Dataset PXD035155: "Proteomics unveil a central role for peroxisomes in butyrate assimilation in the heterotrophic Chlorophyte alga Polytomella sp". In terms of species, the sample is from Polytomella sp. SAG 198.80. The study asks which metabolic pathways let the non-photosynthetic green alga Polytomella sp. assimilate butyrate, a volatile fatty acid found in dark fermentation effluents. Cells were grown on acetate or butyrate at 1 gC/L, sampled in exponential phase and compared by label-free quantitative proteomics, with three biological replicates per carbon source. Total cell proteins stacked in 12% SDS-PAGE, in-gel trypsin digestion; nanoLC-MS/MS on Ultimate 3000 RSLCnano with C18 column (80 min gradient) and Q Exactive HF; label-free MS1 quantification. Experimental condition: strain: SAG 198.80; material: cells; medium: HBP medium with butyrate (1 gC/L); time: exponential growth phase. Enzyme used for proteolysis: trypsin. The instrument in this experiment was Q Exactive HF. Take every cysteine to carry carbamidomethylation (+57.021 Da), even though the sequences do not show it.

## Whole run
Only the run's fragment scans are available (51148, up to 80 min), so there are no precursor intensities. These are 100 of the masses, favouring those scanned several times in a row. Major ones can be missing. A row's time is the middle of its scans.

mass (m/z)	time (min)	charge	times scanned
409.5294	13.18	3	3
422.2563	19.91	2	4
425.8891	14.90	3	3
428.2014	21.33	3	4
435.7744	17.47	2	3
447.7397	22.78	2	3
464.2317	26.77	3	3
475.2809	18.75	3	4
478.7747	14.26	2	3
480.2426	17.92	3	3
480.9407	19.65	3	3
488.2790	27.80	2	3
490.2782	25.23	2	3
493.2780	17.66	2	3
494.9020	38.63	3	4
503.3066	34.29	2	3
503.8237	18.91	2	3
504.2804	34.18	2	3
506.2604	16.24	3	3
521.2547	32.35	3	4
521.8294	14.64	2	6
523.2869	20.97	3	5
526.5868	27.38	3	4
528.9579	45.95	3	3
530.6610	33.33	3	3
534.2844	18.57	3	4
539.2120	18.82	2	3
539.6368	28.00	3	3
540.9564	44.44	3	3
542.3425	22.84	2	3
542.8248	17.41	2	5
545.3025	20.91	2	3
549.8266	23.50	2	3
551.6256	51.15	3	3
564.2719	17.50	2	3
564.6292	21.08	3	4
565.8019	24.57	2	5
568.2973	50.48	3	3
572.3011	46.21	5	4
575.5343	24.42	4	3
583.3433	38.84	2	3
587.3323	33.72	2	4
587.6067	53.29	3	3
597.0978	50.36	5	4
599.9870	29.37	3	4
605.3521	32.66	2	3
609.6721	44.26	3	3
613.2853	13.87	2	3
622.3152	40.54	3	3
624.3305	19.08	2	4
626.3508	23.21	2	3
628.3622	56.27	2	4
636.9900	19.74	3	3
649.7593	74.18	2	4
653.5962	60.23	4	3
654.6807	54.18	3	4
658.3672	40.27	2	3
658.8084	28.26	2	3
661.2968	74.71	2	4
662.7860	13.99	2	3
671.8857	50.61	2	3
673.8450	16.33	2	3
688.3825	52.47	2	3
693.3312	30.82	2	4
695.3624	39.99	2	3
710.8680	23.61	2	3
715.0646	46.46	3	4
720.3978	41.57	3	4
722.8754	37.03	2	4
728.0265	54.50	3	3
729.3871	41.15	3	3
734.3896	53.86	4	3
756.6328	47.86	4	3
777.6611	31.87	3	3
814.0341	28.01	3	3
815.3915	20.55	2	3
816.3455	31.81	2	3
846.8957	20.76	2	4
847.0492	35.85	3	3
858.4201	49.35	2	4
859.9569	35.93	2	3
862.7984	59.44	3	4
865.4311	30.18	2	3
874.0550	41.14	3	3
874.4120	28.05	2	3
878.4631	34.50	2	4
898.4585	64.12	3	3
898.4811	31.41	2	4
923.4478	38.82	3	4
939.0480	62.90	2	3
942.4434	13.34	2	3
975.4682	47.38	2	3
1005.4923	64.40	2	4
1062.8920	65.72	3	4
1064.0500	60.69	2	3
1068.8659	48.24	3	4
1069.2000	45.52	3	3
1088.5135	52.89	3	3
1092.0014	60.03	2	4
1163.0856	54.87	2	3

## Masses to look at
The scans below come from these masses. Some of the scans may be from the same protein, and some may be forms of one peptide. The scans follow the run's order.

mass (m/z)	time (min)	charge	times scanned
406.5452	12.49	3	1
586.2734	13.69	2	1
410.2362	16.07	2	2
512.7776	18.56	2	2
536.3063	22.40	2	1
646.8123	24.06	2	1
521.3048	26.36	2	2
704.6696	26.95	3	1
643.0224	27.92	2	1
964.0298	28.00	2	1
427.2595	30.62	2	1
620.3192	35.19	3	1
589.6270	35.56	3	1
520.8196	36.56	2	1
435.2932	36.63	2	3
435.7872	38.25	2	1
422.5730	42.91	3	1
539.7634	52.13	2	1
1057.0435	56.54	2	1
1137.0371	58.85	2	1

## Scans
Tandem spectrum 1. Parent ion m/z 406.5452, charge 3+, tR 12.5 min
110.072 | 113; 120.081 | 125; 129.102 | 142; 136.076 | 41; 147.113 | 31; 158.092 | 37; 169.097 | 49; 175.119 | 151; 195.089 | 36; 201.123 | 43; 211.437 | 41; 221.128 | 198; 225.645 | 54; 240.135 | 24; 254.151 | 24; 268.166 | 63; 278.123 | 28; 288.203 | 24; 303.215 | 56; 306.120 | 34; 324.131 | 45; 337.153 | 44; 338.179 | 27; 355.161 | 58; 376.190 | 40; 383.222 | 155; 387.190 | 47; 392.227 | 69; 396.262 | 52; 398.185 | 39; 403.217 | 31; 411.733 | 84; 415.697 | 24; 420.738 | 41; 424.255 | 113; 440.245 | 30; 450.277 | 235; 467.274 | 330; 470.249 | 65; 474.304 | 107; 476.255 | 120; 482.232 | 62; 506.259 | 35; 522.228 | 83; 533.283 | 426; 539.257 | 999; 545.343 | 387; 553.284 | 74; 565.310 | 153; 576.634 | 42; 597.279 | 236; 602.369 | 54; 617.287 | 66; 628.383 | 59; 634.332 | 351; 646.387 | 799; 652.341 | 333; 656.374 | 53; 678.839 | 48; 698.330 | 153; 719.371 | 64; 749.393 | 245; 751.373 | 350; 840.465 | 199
Peak assignments: 175.119 is y1 +R; 288.203 is y2 +L; 474.304 is y4 +SV; 545.343 is y5 +A; 646.387 is y6 +T; 392.227 is y7^2 +H; 840.465 is y8 +G; 420.738 is y8^2; 337.153 is b6^2; 158.092 is y1-NH3; 628.383 is y6-H2O; 383.222 is y7-H2O^2; 411.733 is y8-H2O^2; 476.255 is y9-H2O^2; 221.128 is a2; 306.120 is int EGH-H2O; 324.131 is int EGH; 110.072 is imm(H); 120.081 is imm(F)
Proposed peptides:
  TFEGHTASVLR, probability 0.99
Source protein: Guanine nucleotide-binding protein subunit beta-like protein (PPAR00522_LOCUS10094, A0A7S0YD85, Polytomella parva)

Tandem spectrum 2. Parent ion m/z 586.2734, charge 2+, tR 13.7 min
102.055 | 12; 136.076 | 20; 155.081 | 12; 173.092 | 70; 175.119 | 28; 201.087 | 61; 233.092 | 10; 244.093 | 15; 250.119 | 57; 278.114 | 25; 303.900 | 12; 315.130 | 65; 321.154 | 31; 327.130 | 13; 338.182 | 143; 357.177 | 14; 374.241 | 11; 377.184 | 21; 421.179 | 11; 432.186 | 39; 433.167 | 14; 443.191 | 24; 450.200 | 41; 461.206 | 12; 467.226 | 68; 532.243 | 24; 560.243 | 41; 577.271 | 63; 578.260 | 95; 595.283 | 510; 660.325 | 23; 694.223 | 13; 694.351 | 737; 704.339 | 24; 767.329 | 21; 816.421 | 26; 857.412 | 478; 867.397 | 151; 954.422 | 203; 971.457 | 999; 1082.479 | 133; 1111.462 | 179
Peak assignments: 175.119 is y1 +R; 338.182 is y2 +Y; 467.226 is y3 +E; 595.283 is y4 +Q; 694.351 is y5 +V; 857.412 is y6 +Y; 971.457 is y7 +N; 201.087 is b2 +AE; 315.130 is b3 +N; 321.154 is y2-NH3; 450.200 is y3-NH3; 577.271 is y4-H2O; 578.260 is y4-NH3; 173.092 is a2; 244.093 is int EN; 250.119 is int NY-CO; 278.114 is int NY; 357.177 is int VQE; 377.184 is int NYV; 102.055 is imm(E); 136.076 is imm(Y)
Proposed peptides:
  AENYVQEYR, probability 0.99
Source protein: 60S ribosomal protein L7 (PPAR00522_LOCUS6996, A0A7S0YHE6, Polytomella parva)

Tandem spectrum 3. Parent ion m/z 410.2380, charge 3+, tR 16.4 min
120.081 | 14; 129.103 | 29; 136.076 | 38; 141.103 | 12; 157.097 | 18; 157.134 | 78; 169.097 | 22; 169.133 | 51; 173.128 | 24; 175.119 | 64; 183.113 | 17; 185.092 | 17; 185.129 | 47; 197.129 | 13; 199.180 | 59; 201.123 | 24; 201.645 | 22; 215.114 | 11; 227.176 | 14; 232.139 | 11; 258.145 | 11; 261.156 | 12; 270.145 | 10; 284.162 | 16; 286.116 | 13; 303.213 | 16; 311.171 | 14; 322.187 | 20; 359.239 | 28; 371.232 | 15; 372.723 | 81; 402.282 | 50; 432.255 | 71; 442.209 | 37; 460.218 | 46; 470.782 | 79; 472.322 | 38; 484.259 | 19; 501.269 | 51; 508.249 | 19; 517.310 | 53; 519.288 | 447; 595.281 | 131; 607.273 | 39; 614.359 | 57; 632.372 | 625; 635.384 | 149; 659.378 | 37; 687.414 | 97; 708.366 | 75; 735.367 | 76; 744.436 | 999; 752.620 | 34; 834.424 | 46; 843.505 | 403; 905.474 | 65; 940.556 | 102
Peak assignments: 175.119 is y1 +R; 303.213 is y2 +K; 402.282 is y3 +V; 201.645 is y3^2; 517.310 is y4 +D; 687.414 is y6 +GL; 744.436 is y7 +G; 372.723 is y7^2; 843.505 is y8 +V; 940.556 is y9 +P; 470.782 is y9^2; 201.123 is b2 +LS; 183.113 is b2-H2O; 270.145 is b3-H2O; 173.128 is a2; 614.359 is p^2; 129.103 is int VG-CO; 157.097 is int VG; 169.133 is int PV-CO; 185.092 is int SP; 197.129 is int PV; 284.162 is int SPV; 311.171 is int PVGG
Proposed peptides:
  LSSPVGGLDVKR as its M+1 isotope, probability 0.99
Source protein: 60S ribosomal protein L7 (PPAR00522_LOCUS6996, A0A7S0YHE6, Polytomella parva)

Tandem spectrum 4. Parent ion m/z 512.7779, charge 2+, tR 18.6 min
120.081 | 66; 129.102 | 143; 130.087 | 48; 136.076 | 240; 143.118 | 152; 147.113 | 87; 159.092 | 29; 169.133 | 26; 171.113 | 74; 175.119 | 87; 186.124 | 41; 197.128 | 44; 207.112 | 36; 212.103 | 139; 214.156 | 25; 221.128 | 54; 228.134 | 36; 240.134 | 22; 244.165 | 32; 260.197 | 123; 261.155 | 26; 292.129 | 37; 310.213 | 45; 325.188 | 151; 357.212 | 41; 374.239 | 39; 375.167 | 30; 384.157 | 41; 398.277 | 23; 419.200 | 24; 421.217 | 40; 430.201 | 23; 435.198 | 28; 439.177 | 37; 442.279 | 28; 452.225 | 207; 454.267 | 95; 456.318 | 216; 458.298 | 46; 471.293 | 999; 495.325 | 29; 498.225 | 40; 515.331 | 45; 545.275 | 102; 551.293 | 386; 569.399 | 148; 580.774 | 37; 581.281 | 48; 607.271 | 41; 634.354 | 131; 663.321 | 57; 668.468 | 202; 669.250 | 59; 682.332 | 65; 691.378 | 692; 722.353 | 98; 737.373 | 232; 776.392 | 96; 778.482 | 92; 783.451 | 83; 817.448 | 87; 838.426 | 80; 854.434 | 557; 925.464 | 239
Peak assignments: 147.113 is y1 +K; 260.197 is y2 +L; 374.239 is y3 +N; 471.293 is y4 +P; 634.354 is y5 +Y; 691.378 is y6 +G; 854.434 is y7 +Y; 171.113 is b2 +VA; 129.102 is y1-H2O; 130.087 is y1-NH3; 357.212 is y3-NH3; 454.267 is y4-NH3; 143.118 is a2; 212.103 is int PN; 228.134 is int NL; 292.129 is int AYG; 325.188 is int PNL; 375.167 is int YPN; 384.157 is int YGY; 136.076 is imm(Y)
Proposed peptides:
  VAYGYPNLK, probability 0.99
Source protein: 60S ribosomal protein L7 (PPAR00522_LOCUS6996, A0A7S0YHE6, Polytomella parva)

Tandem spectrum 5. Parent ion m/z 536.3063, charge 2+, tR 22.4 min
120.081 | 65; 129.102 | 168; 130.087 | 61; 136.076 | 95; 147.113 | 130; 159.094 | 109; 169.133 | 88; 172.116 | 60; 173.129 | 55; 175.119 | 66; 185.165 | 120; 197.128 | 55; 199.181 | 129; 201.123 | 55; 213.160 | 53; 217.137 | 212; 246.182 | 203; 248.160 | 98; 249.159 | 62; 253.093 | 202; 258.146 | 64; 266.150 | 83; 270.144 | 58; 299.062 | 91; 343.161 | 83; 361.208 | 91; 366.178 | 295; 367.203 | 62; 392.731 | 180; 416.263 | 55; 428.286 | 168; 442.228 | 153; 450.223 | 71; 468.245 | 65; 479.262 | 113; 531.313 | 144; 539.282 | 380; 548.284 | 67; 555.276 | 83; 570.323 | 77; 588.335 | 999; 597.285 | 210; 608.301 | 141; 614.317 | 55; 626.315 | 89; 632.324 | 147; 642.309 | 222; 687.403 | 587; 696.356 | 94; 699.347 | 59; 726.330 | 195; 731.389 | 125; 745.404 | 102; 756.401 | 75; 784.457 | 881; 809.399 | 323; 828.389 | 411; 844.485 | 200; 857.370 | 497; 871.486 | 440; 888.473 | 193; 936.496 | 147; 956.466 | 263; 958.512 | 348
Peak assignments: 147.113 is y1 +K; 246.182 is y2 +V; 361.208 is y3 +D; 531.313 is y5 +GL; 588.335 is y6 +G; 687.403 is y7 +V; 784.457 is y8 +P; 392.731 is y8^2; 871.486 is y9 +S; 958.512 is y10 +S; 201.123 is b2 +LS; 129.102 is y1-H2O; 130.087 is y1-NH3; 570.323 is y6-H2O; 270.144 is b3-H2O; 173.129 is a2; 343.161 is int GGLD; 539.282 is int PVGGLD
Proposed peptides:
  LSSPVGGLDVK, probability 0.99
Source protein: 60S ribosomal protein L7 (PPAR00522_LOCUS6996, A0A7S0YHE6, Polytomella parva)

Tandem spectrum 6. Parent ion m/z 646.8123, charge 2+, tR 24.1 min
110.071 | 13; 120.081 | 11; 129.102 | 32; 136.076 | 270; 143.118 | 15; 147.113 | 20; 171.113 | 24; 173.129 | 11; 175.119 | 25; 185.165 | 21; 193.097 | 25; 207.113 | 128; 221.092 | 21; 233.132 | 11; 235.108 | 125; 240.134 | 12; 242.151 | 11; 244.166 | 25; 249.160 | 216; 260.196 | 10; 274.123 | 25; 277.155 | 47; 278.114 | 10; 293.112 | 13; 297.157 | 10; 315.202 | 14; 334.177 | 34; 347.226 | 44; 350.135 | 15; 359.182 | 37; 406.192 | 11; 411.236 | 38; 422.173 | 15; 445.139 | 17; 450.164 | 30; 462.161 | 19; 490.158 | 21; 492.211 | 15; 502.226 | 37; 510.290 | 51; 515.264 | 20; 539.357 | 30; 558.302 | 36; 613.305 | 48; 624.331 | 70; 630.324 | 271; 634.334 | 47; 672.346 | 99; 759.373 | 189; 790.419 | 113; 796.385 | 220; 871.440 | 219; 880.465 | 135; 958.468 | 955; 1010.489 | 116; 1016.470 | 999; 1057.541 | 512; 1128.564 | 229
Peak assignments: 147.113 is y1 +K; 260.196 is y2 +I; 347.226 is y3 +S; 510.290 is y4 +Y; 624.331 is y5 +N; 796.385 is y7 +GD; 1016.470 is y9 +GY; 277.155 is b2 +YL; 334.177 is b3 +G; 129.102 is y1-H2O; 249.160 is a2; 278.114 is int GYG; 450.164 is int YGDN; 136.076 is imm(Y)
Proposed peptides:
  YLGYGDNYSIK, probability 0.99
Source protein: NADH dehydrogenase [ubiquinone] iron-sulfur protein 4, mitochondrial (PPAR00522_LOCUS16427, A0A7S0VGQ2, Polytomella parva)

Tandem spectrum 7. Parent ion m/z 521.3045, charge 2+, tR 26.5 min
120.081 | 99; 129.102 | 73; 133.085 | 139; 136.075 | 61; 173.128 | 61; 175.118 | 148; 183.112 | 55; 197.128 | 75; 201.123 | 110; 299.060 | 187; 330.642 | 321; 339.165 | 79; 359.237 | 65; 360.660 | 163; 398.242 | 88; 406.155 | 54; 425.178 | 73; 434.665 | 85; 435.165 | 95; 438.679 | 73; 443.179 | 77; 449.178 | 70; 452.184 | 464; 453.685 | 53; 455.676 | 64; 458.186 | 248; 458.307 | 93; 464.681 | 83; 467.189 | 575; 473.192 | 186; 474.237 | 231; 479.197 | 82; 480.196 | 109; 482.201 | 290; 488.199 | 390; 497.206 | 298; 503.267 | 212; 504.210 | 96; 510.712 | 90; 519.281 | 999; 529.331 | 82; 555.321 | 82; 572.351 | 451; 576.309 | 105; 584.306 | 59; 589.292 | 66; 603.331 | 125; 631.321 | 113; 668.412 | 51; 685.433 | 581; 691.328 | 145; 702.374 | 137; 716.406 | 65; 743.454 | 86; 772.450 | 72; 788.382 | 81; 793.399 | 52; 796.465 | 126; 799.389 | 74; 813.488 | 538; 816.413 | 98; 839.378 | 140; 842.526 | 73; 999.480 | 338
Peak assignments: 175.118 is y1 +R; 458.307 is y4 +GLI; 572.351 is y5 +N; 685.433 is y6 +I; 813.488 is y7 +Q; 584.306 is b5; 555.321 is y5-NH3; 668.412 is y6-NH3; 796.465 is y7-NH3; 339.165 is b3-H2O; 201.123 is a2
Proposed peptides:
  EVQINGLIR, probability 0.99
Source protein: 60S ribosomal protein L7 (PPAR00522_LOCUS6996, A0A7S0YHE6, Polytomella parva)

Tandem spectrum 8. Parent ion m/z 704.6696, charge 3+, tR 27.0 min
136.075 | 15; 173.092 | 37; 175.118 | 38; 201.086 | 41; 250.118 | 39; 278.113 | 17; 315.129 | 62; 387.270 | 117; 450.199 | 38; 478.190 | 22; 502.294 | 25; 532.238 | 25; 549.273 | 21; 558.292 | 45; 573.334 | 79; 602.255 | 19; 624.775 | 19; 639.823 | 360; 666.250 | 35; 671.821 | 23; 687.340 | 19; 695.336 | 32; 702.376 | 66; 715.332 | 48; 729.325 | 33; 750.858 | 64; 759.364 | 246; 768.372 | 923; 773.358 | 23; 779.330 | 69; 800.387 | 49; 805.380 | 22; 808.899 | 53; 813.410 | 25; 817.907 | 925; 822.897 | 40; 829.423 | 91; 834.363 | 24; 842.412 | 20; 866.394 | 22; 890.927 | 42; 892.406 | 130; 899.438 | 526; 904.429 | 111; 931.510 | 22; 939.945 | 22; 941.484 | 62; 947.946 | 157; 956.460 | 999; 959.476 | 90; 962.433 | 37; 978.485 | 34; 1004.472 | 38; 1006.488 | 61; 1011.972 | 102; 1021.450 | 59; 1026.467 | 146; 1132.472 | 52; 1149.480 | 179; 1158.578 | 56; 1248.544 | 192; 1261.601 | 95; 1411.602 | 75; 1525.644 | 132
Relative to scan 2, this peptide measures about 940.45 Da heavier. Recurring here: that scan's b2, b3 and y1.
Peak assignments: 175.118 is y1 +R; 387.270 is y3 +LV; 502.294 is y4 +D; 573.334 is y5 +A; 702.376 is y6 +E; 959.476 is y8 +EQ; 558.292 is y9^2 +R; 639.823 is y10^2 +Y; 768.372 is y12^2 +QE; 817.907 is y13^2 +V; 899.438 is y14^2 +Y; 956.460 is y15^2 +N; 201.086 is b2 +AE; 315.129 is b3 +N; 478.190 is b4 +Y; 834.363 is b7 +VQE; 813.410 is y7-NH3; 1261.601 is y10-NH3; 695.336 is y11-H2O^2; 759.364 is y12-H2O^2; 808.899 is y13-H2O^2; 890.927 is y14-NH3^2; 947.946 is y15-NH3^2; 1011.972 is y16-H2O^2; 173.092 is a2; 450.199 is a4; 250.118 is int NY-CO; 278.113 is int NY; 136.075 is imm(Y)
Proposed peptides:
  AENYVQEYREQEADLVR, probability 0.99
Source protein: 60S ribosomal protein L7 (PPAR00522_LOCUS6996, A0A7S0YHE6, Polytomella parva)

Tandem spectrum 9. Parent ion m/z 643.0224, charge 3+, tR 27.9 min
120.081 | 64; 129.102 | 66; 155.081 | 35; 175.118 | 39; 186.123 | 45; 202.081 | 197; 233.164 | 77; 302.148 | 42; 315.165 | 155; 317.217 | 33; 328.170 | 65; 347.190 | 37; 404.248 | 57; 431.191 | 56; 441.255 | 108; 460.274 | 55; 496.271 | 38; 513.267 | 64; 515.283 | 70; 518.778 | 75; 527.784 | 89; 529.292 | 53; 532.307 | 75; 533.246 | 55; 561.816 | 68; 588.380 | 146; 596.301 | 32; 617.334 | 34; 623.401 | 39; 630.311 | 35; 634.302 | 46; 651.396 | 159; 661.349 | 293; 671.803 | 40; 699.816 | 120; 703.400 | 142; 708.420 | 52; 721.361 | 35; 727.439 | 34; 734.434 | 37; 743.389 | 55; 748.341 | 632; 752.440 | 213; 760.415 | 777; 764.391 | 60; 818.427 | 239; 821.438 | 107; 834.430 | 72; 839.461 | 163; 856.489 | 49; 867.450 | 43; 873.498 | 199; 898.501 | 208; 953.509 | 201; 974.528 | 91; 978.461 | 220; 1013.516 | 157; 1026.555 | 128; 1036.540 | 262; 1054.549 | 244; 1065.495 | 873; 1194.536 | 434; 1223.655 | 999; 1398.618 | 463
Peak assignments: 317.217 is y3 +LGK; 404.248 is y4 +S; 532.307 is y5 +Q; 661.349 is y6 +E; 760.415 is y7 +V; 873.498 is y8 +I; 328.170 is b3 +GNR; 441.255 is b4 +I; 651.396 is b6 +PL; 752.440 is b7 +T; 839.461 is b8 +S; 953.509 is b9 +N; 1054.549 is b10 +T; 527.784 is b10^2; 129.102 is y1-H2O; 186.123 is y2-H2O; 515.283 is y5-NH3; 743.389 is y7-NH3; 734.434 is b7-H2O; 1036.540 is b10-H2O; 518.778 is b10-H2O^2; 513.267 is int PLTSN
Proposed peptides:
  GNRIPLTSNTIVEQSLGK, probability 0.99
Source protein: 60S ribosomal protein L7 (PPAR00522_LOCUS6996, A0A7S0YHE6, Polytomella parva)
Likely co-fragmented peptide: SNLLPGFESCDDATIKR, charge 3, m/z 641.64; its peaks: 175.118 is y1; 202.081 is b2; 315.165 is b3; 588.380 is y5; 978.461 is y8; 1065.495 is y9; 1194.536 is y10; 1398.618 is y12

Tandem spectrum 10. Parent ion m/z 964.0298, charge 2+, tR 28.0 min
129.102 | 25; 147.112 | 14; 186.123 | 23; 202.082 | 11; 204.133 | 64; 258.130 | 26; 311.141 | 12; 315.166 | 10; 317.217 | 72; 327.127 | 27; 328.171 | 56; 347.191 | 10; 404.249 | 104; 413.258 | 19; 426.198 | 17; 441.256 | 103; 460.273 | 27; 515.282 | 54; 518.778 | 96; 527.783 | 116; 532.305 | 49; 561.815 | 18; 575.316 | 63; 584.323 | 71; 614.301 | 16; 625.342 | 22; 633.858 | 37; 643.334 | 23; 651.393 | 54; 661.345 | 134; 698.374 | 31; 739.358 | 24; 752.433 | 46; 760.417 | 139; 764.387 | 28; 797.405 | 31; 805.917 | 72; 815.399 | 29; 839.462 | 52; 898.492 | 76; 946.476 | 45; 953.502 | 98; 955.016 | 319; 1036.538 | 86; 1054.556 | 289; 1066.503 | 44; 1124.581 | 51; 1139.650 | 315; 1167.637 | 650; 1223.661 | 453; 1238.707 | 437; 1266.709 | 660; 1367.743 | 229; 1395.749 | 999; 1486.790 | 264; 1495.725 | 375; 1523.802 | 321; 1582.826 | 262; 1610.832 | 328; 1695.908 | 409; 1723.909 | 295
Same neutral mass as scan 9, at another charge and at about the same time. The peaks in common include that scan's b9, b10, b10^2, y3, y4, y5, y6 and y7.
Peak assignments: 147.112 is y1 +K; 204.133 is y2 +G; 317.217 is y3 +L; 404.249 is y4 +S; 532.305 is y5 +Q; 661.345 is y6 +E; 760.417 is y7 +V; 1486.790 is y14; 328.171 is b3 +GNR; 441.256 is b4 +I; 651.393 is b6 +PL; 752.433 is b7 +T; 839.462 is b8 +S; 953.502 is b9 +N; 1054.556 is b10 +T; 527.783 is b10^2; 1167.637 is b11 +I; 584.323 is b11^2; 1266.709 is b12 +V; 633.858 is b12^2; 1395.749 is b13 +E; 698.374 is b13^2; 1523.802 is b14 +Q; 1610.832 is b15 +S; 805.917 is b15^2; 1723.909 is b16 +L; 129.102 is y1-H2O; 186.123 is y2-H2O; 515.282 is y5-NH3; 643.334 is y6-H2O; 311.141 is b3-NH3; 1036.538 is b10-H2O; 518.778 is b10-H2O^2; 575.316 is b11-H2O^2; 625.342 is b12-NH3^2; 797.405 is b15-NH3^2; 413.258 is a4; 1139.650 is a11; 1238.707 is a12; 955.016 is p-H2O^2; 202.082 is int SN
Proposed peptides:
  GNRIPLTSNTIVEQSLGK, probability 0.99
Source protein: 60S ribosomal protein L7 (PPAR00522_LOCUS6996, A0A7S0YHE6, Polytomella parva)

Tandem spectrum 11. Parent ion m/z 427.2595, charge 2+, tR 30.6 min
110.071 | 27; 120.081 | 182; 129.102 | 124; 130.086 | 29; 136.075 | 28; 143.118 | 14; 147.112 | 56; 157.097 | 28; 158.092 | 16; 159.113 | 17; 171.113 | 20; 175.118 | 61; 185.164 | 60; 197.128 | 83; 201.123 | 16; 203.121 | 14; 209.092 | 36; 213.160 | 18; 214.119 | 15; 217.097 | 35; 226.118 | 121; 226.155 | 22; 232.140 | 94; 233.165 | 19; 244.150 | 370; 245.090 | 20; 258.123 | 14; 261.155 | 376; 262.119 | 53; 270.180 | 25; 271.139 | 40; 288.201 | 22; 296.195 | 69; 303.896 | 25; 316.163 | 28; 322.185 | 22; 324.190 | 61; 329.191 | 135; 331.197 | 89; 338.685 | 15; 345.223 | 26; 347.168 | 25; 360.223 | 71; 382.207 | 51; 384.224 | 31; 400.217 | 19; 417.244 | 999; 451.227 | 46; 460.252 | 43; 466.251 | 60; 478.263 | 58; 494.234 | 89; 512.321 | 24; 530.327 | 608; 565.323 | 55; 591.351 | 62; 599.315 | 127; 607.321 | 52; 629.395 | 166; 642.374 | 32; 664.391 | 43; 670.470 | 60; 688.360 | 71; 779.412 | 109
Peak assignments: 147.112 is y1 +K; 261.155 is y2 +N; 360.223 is y3 +V; 417.244 is y4 +G; 530.327 is y5 +L; 629.395 is y6 +V; 324.190 is b3 +(pyro)-QLV; 129.102 is y1-H2O; 130.086 is y1-NH3; 400.217 is y4-NH3; 197.128 is a2; 296.195 is a3; 143.118 is int LG-CO; 157.097 is int GV; 171.113 is int LG; 185.164 is int LV-CO; 213.160 is int LV; 214.119 is int VN; 270.180 is int VLG; 271.139 is int GVN; 384.224 is int LGVN
Proposed peptides:
  (pyro)-QLVLGVNK, probability 0.55
  (pyro)-QLLVGVNK, probability 0.20

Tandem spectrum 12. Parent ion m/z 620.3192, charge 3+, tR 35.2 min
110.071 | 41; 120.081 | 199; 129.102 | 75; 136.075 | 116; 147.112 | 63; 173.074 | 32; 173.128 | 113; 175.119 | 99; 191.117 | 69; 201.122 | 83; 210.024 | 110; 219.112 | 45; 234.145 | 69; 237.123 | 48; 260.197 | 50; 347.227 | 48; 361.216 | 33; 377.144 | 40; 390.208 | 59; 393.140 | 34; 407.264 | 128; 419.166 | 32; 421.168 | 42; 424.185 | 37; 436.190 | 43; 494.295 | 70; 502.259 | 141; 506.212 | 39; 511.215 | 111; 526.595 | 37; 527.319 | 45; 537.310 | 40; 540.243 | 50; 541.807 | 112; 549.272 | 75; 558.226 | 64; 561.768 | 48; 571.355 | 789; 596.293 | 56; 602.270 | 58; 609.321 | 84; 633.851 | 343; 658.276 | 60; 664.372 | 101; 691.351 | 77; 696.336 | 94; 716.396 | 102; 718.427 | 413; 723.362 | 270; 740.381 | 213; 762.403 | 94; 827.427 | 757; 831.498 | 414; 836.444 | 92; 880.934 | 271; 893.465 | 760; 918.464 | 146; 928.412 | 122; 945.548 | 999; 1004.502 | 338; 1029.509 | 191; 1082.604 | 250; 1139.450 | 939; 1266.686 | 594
Peak assignments: 175.119 is y1 +R; 361.216 is y3 +SV; 571.355 is y5 +PL; 718.427 is y6 +F; 831.498 is y7 +L; 945.548 is y8 +N; 1082.604 is y9 +H; 541.807 is y9^2; 1266.686 is y11 +PS; 633.851 is y11^2; 691.351 is y12^2 +D; 201.122 is b2 +VT; 506.212 is b9-NH3^2; 173.128 is a2; 393.140 is int YND; 436.190 is int PSHN; 549.272 is int PSHNL; 110.071 is imm(H); 120.081 is imm(F); 136.075 is imm(Y)
Proposed peptides:
  VTYNDPSHNLFPLSVR, probability 0.99
Source protein: KOW domain-containing protein (PPAR00522_LOCUS21718, A0A7S0VP55, Polytomella parva)

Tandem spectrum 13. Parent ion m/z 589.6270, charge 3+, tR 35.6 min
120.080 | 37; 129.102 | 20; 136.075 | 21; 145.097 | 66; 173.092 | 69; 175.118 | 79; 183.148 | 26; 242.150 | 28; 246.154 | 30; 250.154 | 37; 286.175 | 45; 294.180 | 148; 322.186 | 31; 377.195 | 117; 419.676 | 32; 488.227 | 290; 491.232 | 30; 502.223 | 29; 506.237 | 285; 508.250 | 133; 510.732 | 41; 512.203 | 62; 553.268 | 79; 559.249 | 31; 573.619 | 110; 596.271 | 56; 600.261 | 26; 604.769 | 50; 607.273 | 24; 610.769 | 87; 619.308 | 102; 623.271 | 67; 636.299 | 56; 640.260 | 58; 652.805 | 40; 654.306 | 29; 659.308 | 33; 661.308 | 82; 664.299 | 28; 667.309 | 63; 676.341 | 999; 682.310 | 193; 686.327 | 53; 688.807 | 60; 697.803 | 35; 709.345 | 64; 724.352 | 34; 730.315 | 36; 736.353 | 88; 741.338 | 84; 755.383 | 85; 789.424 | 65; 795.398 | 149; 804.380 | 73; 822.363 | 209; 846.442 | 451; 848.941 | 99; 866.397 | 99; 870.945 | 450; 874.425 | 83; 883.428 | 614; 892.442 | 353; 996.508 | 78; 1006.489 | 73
Peak assignments: 175.118 is y1 +R; 553.268 is y4 +TYN; 682.310 is y5 +E; 795.398 is y6 +L; 892.442 is y7 +P; 664.299 is y5-H2O; 874.425 is y7-H2O; 120.080 is imm(F); 136.075 is imm(Y)
Proposed peptides:
  AGDIGFSAGVPLETYNR, probability 0.90
Source protein: NADH dehydrogenase [ubiquinone] iron-sulfur protein 4, mitochondrial (PPAR00522_LOCUS16427, A0A7S0VGQ2, Polytomella parva)

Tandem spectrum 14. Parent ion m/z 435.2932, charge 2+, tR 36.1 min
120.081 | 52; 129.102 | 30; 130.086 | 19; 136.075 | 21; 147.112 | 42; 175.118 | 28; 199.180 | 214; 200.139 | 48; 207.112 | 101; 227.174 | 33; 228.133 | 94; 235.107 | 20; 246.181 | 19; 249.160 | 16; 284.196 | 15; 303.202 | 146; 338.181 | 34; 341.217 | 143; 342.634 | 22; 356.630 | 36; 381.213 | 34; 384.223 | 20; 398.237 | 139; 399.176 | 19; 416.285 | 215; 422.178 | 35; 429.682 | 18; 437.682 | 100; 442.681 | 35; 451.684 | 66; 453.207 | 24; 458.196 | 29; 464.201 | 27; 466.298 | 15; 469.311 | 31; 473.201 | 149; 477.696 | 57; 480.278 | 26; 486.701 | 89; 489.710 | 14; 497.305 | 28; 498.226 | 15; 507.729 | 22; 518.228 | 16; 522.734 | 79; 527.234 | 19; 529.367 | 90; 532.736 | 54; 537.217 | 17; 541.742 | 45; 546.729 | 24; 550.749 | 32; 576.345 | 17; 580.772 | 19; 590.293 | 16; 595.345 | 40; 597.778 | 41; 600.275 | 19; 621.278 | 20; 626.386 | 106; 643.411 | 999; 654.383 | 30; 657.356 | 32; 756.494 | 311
Peak assignments: 147.112 is y1 +K; 246.181 is y2 +V; 303.202 is y3 +G; 416.285 is y4 +L; 529.367 is y5 +L; 643.411 is y6 +N; 756.494 is y7 +L; 227.174 is b2 +LL; 341.217 is b3 +N; 129.102 is y1-H2O; 130.086 is y1-NH3; 626.386 is y6-NH3; 199.180 is a2; 200.139 is int LN-CO; 228.133 is int LN; 284.196 is int LLG; 398.237 is int NLLG
Proposed peptides:
  LLNLLGVK, probability 0.99
Source protein: Translation elongation factor EFTu-like domain-containing protein (PPAR00522_LOCUS1716, A0A7S0UP08, Polytomella parva)

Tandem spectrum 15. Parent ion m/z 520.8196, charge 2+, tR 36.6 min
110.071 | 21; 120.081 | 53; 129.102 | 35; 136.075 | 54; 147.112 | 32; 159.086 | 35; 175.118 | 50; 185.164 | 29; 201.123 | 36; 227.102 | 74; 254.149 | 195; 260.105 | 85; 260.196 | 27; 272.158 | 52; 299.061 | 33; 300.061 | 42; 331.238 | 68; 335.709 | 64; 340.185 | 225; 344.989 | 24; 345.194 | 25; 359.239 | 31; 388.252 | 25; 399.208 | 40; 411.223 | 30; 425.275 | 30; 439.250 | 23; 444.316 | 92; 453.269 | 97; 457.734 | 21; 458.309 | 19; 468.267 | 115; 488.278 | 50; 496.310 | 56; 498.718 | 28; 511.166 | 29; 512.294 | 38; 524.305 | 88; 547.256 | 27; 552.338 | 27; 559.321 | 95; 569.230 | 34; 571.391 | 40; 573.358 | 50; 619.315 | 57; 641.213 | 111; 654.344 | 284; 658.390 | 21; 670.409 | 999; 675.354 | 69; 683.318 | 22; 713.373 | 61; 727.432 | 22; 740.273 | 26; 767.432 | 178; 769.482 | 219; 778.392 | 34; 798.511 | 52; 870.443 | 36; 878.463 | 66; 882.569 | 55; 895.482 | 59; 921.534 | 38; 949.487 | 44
Peak assignments: 147.112 is y1 +K; 444.316 is y4 +LLA; 573.358 is y5 +E; 670.409 is y6 +P; 335.709 is y6^2; 769.482 is y7 +V; 882.569 is y8 +L; 272.158 is b3 +ASL; 129.102 is y1-H2O; 201.123 is y2-NH3; 254.149 is b3-H2O; 340.185 is int PEL; 439.250 is int LVPE; 453.269 is int PELL; 524.305 is int PELLA
Proposed peptides:
  ASLVPELLAK, probability 0.99
Source protein: 60S ribosomal protein L7 (PPAR00522_LOCUS6996, A0A7S0YHE6, Polytomella parva)

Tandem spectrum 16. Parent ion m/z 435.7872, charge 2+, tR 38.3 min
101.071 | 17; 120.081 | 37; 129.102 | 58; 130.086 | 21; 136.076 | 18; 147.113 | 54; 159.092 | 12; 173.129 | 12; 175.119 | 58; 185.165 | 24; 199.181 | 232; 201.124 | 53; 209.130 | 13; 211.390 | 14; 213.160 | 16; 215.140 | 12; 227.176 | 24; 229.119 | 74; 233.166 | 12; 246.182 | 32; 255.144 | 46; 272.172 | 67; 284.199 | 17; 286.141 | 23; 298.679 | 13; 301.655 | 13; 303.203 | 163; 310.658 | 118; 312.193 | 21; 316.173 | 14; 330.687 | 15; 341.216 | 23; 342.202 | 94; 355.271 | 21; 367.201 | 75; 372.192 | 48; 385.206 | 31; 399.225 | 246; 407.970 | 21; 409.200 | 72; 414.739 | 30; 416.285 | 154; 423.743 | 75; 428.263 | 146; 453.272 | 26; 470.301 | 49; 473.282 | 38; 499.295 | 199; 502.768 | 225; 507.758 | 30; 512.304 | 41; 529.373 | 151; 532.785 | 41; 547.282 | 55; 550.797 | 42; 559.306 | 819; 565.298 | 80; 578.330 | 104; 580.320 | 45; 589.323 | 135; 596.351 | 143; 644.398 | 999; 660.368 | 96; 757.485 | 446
Against scan 14, this peptide measures about 0.99 Da heavier. Recurring here: that scan's b2, y1, y2, y3, y4 and y5. Shifted by that mass: that scan's b3 to 342.202, y6 to 644.398, y7 to 757.485.
Peak assignments: 147.113 is y1 +K; 246.182 is y2 +V; 303.203 is y3 +G; 416.285 is y4 +L; 529.373 is y5 +L; 644.398 is y6 +N(deam); 757.485 is y7 +L; 227.176 is b2 +LL; 342.202 is b3 +N(deam); 129.102 is y1-H2O; 130.086 is y1-NH3; 199.181 is a2; 284.199 is int LLG; 399.225 is int N(deam)LLG
Proposed peptides:
  LLN(deam)LLGVK, probability 0.99
Source protein: Translation elongation factor EFTu-like domain-containing protein (PPAR00522_LOCUS1716, A0A7S0UP08, Polytomella parva)

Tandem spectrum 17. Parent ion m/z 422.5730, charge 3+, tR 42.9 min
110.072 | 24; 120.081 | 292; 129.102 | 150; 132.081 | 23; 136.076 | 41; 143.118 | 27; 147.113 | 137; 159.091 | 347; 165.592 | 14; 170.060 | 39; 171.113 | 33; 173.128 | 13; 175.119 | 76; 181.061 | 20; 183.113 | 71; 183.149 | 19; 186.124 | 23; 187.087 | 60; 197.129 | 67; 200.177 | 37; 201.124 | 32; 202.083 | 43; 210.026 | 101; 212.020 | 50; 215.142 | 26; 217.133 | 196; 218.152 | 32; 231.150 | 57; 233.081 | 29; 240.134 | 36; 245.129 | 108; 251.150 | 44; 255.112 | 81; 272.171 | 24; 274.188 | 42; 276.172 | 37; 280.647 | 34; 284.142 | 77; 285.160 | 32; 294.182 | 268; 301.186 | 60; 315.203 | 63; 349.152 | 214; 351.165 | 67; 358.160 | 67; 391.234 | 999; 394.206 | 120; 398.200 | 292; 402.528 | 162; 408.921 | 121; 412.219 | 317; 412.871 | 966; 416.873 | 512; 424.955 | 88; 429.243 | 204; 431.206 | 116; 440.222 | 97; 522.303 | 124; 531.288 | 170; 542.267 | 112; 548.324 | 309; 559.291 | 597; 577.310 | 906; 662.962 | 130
Peak assignments: 147.113 is y1 +K; 294.182 is y2 +F; 391.234 is y3 +P; 577.310 is y4 +W; 315.203 is b3 +KVS; 429.243 is b4 +N; 129.102 is y1-H2O; 276.172 is y2-H2O; 280.647 is y4-NH3^2; 412.219 is b4-NH3; 559.291 is b5-NH3; 200.177 is a2; 202.083 is int SN; 217.133 is int PF-CO; 245.129 is int PF; 349.152 is int SNF; 431.206 is int WPF; 120.081 is imm(F); 159.091 is imm(W)
Proposed peptides:
  KVSNFLWPFK, probability 0.99
Source protein: 60S ribosomal protein L7 (PPAR00522_LOCUS6996, A0A7S0YHE6, Polytomella parva)

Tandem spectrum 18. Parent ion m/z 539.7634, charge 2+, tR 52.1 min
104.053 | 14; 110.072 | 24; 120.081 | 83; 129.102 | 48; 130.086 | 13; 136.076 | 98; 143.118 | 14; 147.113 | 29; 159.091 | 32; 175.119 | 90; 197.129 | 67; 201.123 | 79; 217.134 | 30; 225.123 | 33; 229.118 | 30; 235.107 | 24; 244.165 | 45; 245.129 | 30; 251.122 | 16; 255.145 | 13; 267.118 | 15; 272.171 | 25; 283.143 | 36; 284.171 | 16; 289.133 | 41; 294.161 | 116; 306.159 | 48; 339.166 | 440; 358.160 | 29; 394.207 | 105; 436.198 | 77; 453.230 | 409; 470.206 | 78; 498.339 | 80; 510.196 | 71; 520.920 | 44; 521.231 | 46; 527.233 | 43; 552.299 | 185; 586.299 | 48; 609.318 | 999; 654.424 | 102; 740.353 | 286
Peak assignments: 175.119 is y1 +R; 306.159 is y2 +M; 453.230 is y3 +F; 552.299 is y4 +V; 609.318 is y5 +G; 740.353 is y6 +M; 225.123 is b2 +(pyro)-QL; 339.166 is b3 +N; 470.206 is b4 +M; 527.233 is b5 +G; 289.133 is y2-NH3; 436.198 is y3-NH3; 510.196 is b5-NH3; 197.129 is a2; 104.053 is imm(M); 120.081 is imm(F)
Proposed peptides:
  (pyro)-QLNMGVFMR, probability 0.99
Source protein: 60S ribosomal protein L7 (PPAR00522_LOCUS6996, A0A7S0YHE6, Polytomella parva)

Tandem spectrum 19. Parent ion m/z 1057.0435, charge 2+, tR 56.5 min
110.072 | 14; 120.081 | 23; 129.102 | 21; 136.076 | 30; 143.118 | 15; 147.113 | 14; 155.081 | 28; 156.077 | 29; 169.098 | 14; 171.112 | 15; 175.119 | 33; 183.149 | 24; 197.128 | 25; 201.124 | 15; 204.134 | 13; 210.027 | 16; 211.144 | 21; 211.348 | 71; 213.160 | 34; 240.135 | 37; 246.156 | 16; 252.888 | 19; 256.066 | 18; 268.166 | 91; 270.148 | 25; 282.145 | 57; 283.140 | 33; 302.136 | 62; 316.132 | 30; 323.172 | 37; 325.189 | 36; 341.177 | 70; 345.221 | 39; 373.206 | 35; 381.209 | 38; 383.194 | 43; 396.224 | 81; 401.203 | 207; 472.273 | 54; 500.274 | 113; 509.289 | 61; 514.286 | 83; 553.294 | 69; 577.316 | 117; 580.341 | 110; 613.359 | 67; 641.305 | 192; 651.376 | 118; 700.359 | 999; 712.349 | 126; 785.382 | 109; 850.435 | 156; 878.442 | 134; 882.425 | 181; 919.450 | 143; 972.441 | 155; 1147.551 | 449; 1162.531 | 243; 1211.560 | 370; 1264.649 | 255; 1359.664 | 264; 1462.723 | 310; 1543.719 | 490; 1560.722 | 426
Peak assignments: none
Proposed peptides: unidentified

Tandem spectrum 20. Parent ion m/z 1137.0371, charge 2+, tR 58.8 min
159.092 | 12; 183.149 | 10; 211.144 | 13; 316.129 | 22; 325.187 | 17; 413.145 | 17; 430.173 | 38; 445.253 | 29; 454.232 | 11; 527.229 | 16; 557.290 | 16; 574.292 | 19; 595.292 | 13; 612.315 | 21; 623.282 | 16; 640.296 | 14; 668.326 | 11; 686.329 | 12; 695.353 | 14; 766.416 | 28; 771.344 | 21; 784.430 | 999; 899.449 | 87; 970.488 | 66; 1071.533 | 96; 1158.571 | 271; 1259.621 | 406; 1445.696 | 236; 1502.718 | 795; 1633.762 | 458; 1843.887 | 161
Peak assignments: 445.253 is y4; 574.292 is y5 +E; 784.430 is y7 +PL; 899.449 is y8 +D; 970.488 is y9 +A; 1071.533 is y10 +T; 1158.571 is y11 +S; 1259.621 is y12 +T; 1445.696 is y13 +W; 1502.718 is y14 +G; 1633.762 is y15 +M; 1843.887 is y17 +PL; 316.129 is b2 +WE; 430.173 is b3 +N; 527.229 is b4 +P; 771.344 is b6 +LM; 766.416 is y7-H2O; 413.145 is b3-NH3; 623.282 is b5-NH3; 183.149 is int PL-CO; 211.144 is int PL; 325.187 is int NPL; 686.329 is int PLMGWT; 159.092 is imm(W)
Proposed peptides:
  WENPLMGWTSTADPLENVGR, probability 0.99
Source protein: NADH dehydrogenase [ubiquinone] iron-sulfur protein 4, mitochondrial (PPAR00522_LOCUS16427, A0A7S0VGQ2, Polytomella parva)

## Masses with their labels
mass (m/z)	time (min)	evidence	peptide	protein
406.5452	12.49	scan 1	TFEGHTASVLR	Guanine nucleotide-binding protein subunit beta-like protein (A0A7S0YD85)
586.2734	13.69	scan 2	AENYVQEYR	60S ribosomal protein L7 (A0A7S0YHE6)
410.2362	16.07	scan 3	LSSPVGGLDVKR as its M+1 isotope	60S ribosomal protein L7 (A0A7S0YHE6)
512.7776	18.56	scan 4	VAYGYPNLK	60S ribosomal protein L7 (A0A7S0YHE6)
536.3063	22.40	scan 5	LSSPVGGLDVK	60S ribosomal protein L7 (A0A7S0YHE6)
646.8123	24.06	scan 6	YLGYGDNYSIK	NADH dehydrogenase [ubiquinone] iron-sulfur protein 4, mitochondrial (A0A7S0VGQ2)
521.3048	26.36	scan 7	EVQINGLIR	60S ribosomal protein L7 (A0A7S0YHE6)
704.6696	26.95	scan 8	AENYVQEYREQEADLVR	60S ribosomal protein L7 (A0A7S0YHE6)
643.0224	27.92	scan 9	GNRIPLTSNTIVEQSLGK	60S ribosomal protein L7 (A0A7S0YHE6)
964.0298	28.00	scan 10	GNRIPLTSNTIVEQSLGK	60S ribosomal protein L7 (A0A7S0YHE6)
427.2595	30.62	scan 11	(pyro)-QLVLGVNK (uncertain)	-
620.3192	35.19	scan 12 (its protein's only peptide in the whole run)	VTYNDPSHNLFPLSVR	KOW domain-containing protein (A0A7S0VP55) (rests on one peptide)
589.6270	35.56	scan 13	AGDIGFSAGVPLETYNR	NADH dehydrogenase [ubiquinone] iron-sulfur protein 4, mitochondrial (A0A7S0VGQ2)
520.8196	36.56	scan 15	ASLVPELLAK	60S ribosomal protein L7 (A0A7S0YHE6)
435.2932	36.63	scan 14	LLNLLGVK	Translation elongation factor EFTu-like domain-containing protein (A0A7S0UP08)
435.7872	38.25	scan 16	LLN(deam)LLGVK	Translation elongation factor EFTu-like domain-containing protein (A0A7S0UP08)
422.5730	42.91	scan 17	KVSNFLWPFK	60S ribosomal protein L7 (A0A7S0YHE6)
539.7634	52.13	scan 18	(pyro)-QLNMGVFMR	60S ribosomal protein L7 (A0A7S0YHE6)
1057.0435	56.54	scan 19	unassigned	-
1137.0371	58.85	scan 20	WENPLMGWTSTADPLENVGR	NADH dehydrogenase [ubiquinone] iron-sulfur protein 4, mitochondrial (A0A7S0VGQ2)

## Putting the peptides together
- Scans 2, 3, 4, 5, 7, 8, 9, 10, 15, 17 and 18: 10 peptides of 60S ribosomal protein L7 (PPAR00522_LOCUS6996, A0A7S0YHE6, Polytomella parva). These scans cover residues 2-11, 45-61, 107-115, 131-139, 155-172, 194-215 and 228-236 of its 239 residues.
- Scans 6, 13 and 20: 3 peptides of NADH dehydrogenase [ubiquinone] iron-sulfur protein 4, mitochondrial (PPAR00522_LOCUS16427, A0A7S0VGQ2, Polytomella parva). These scans cover residues 48-64, 103-122 and 160-170 of its 185 residues.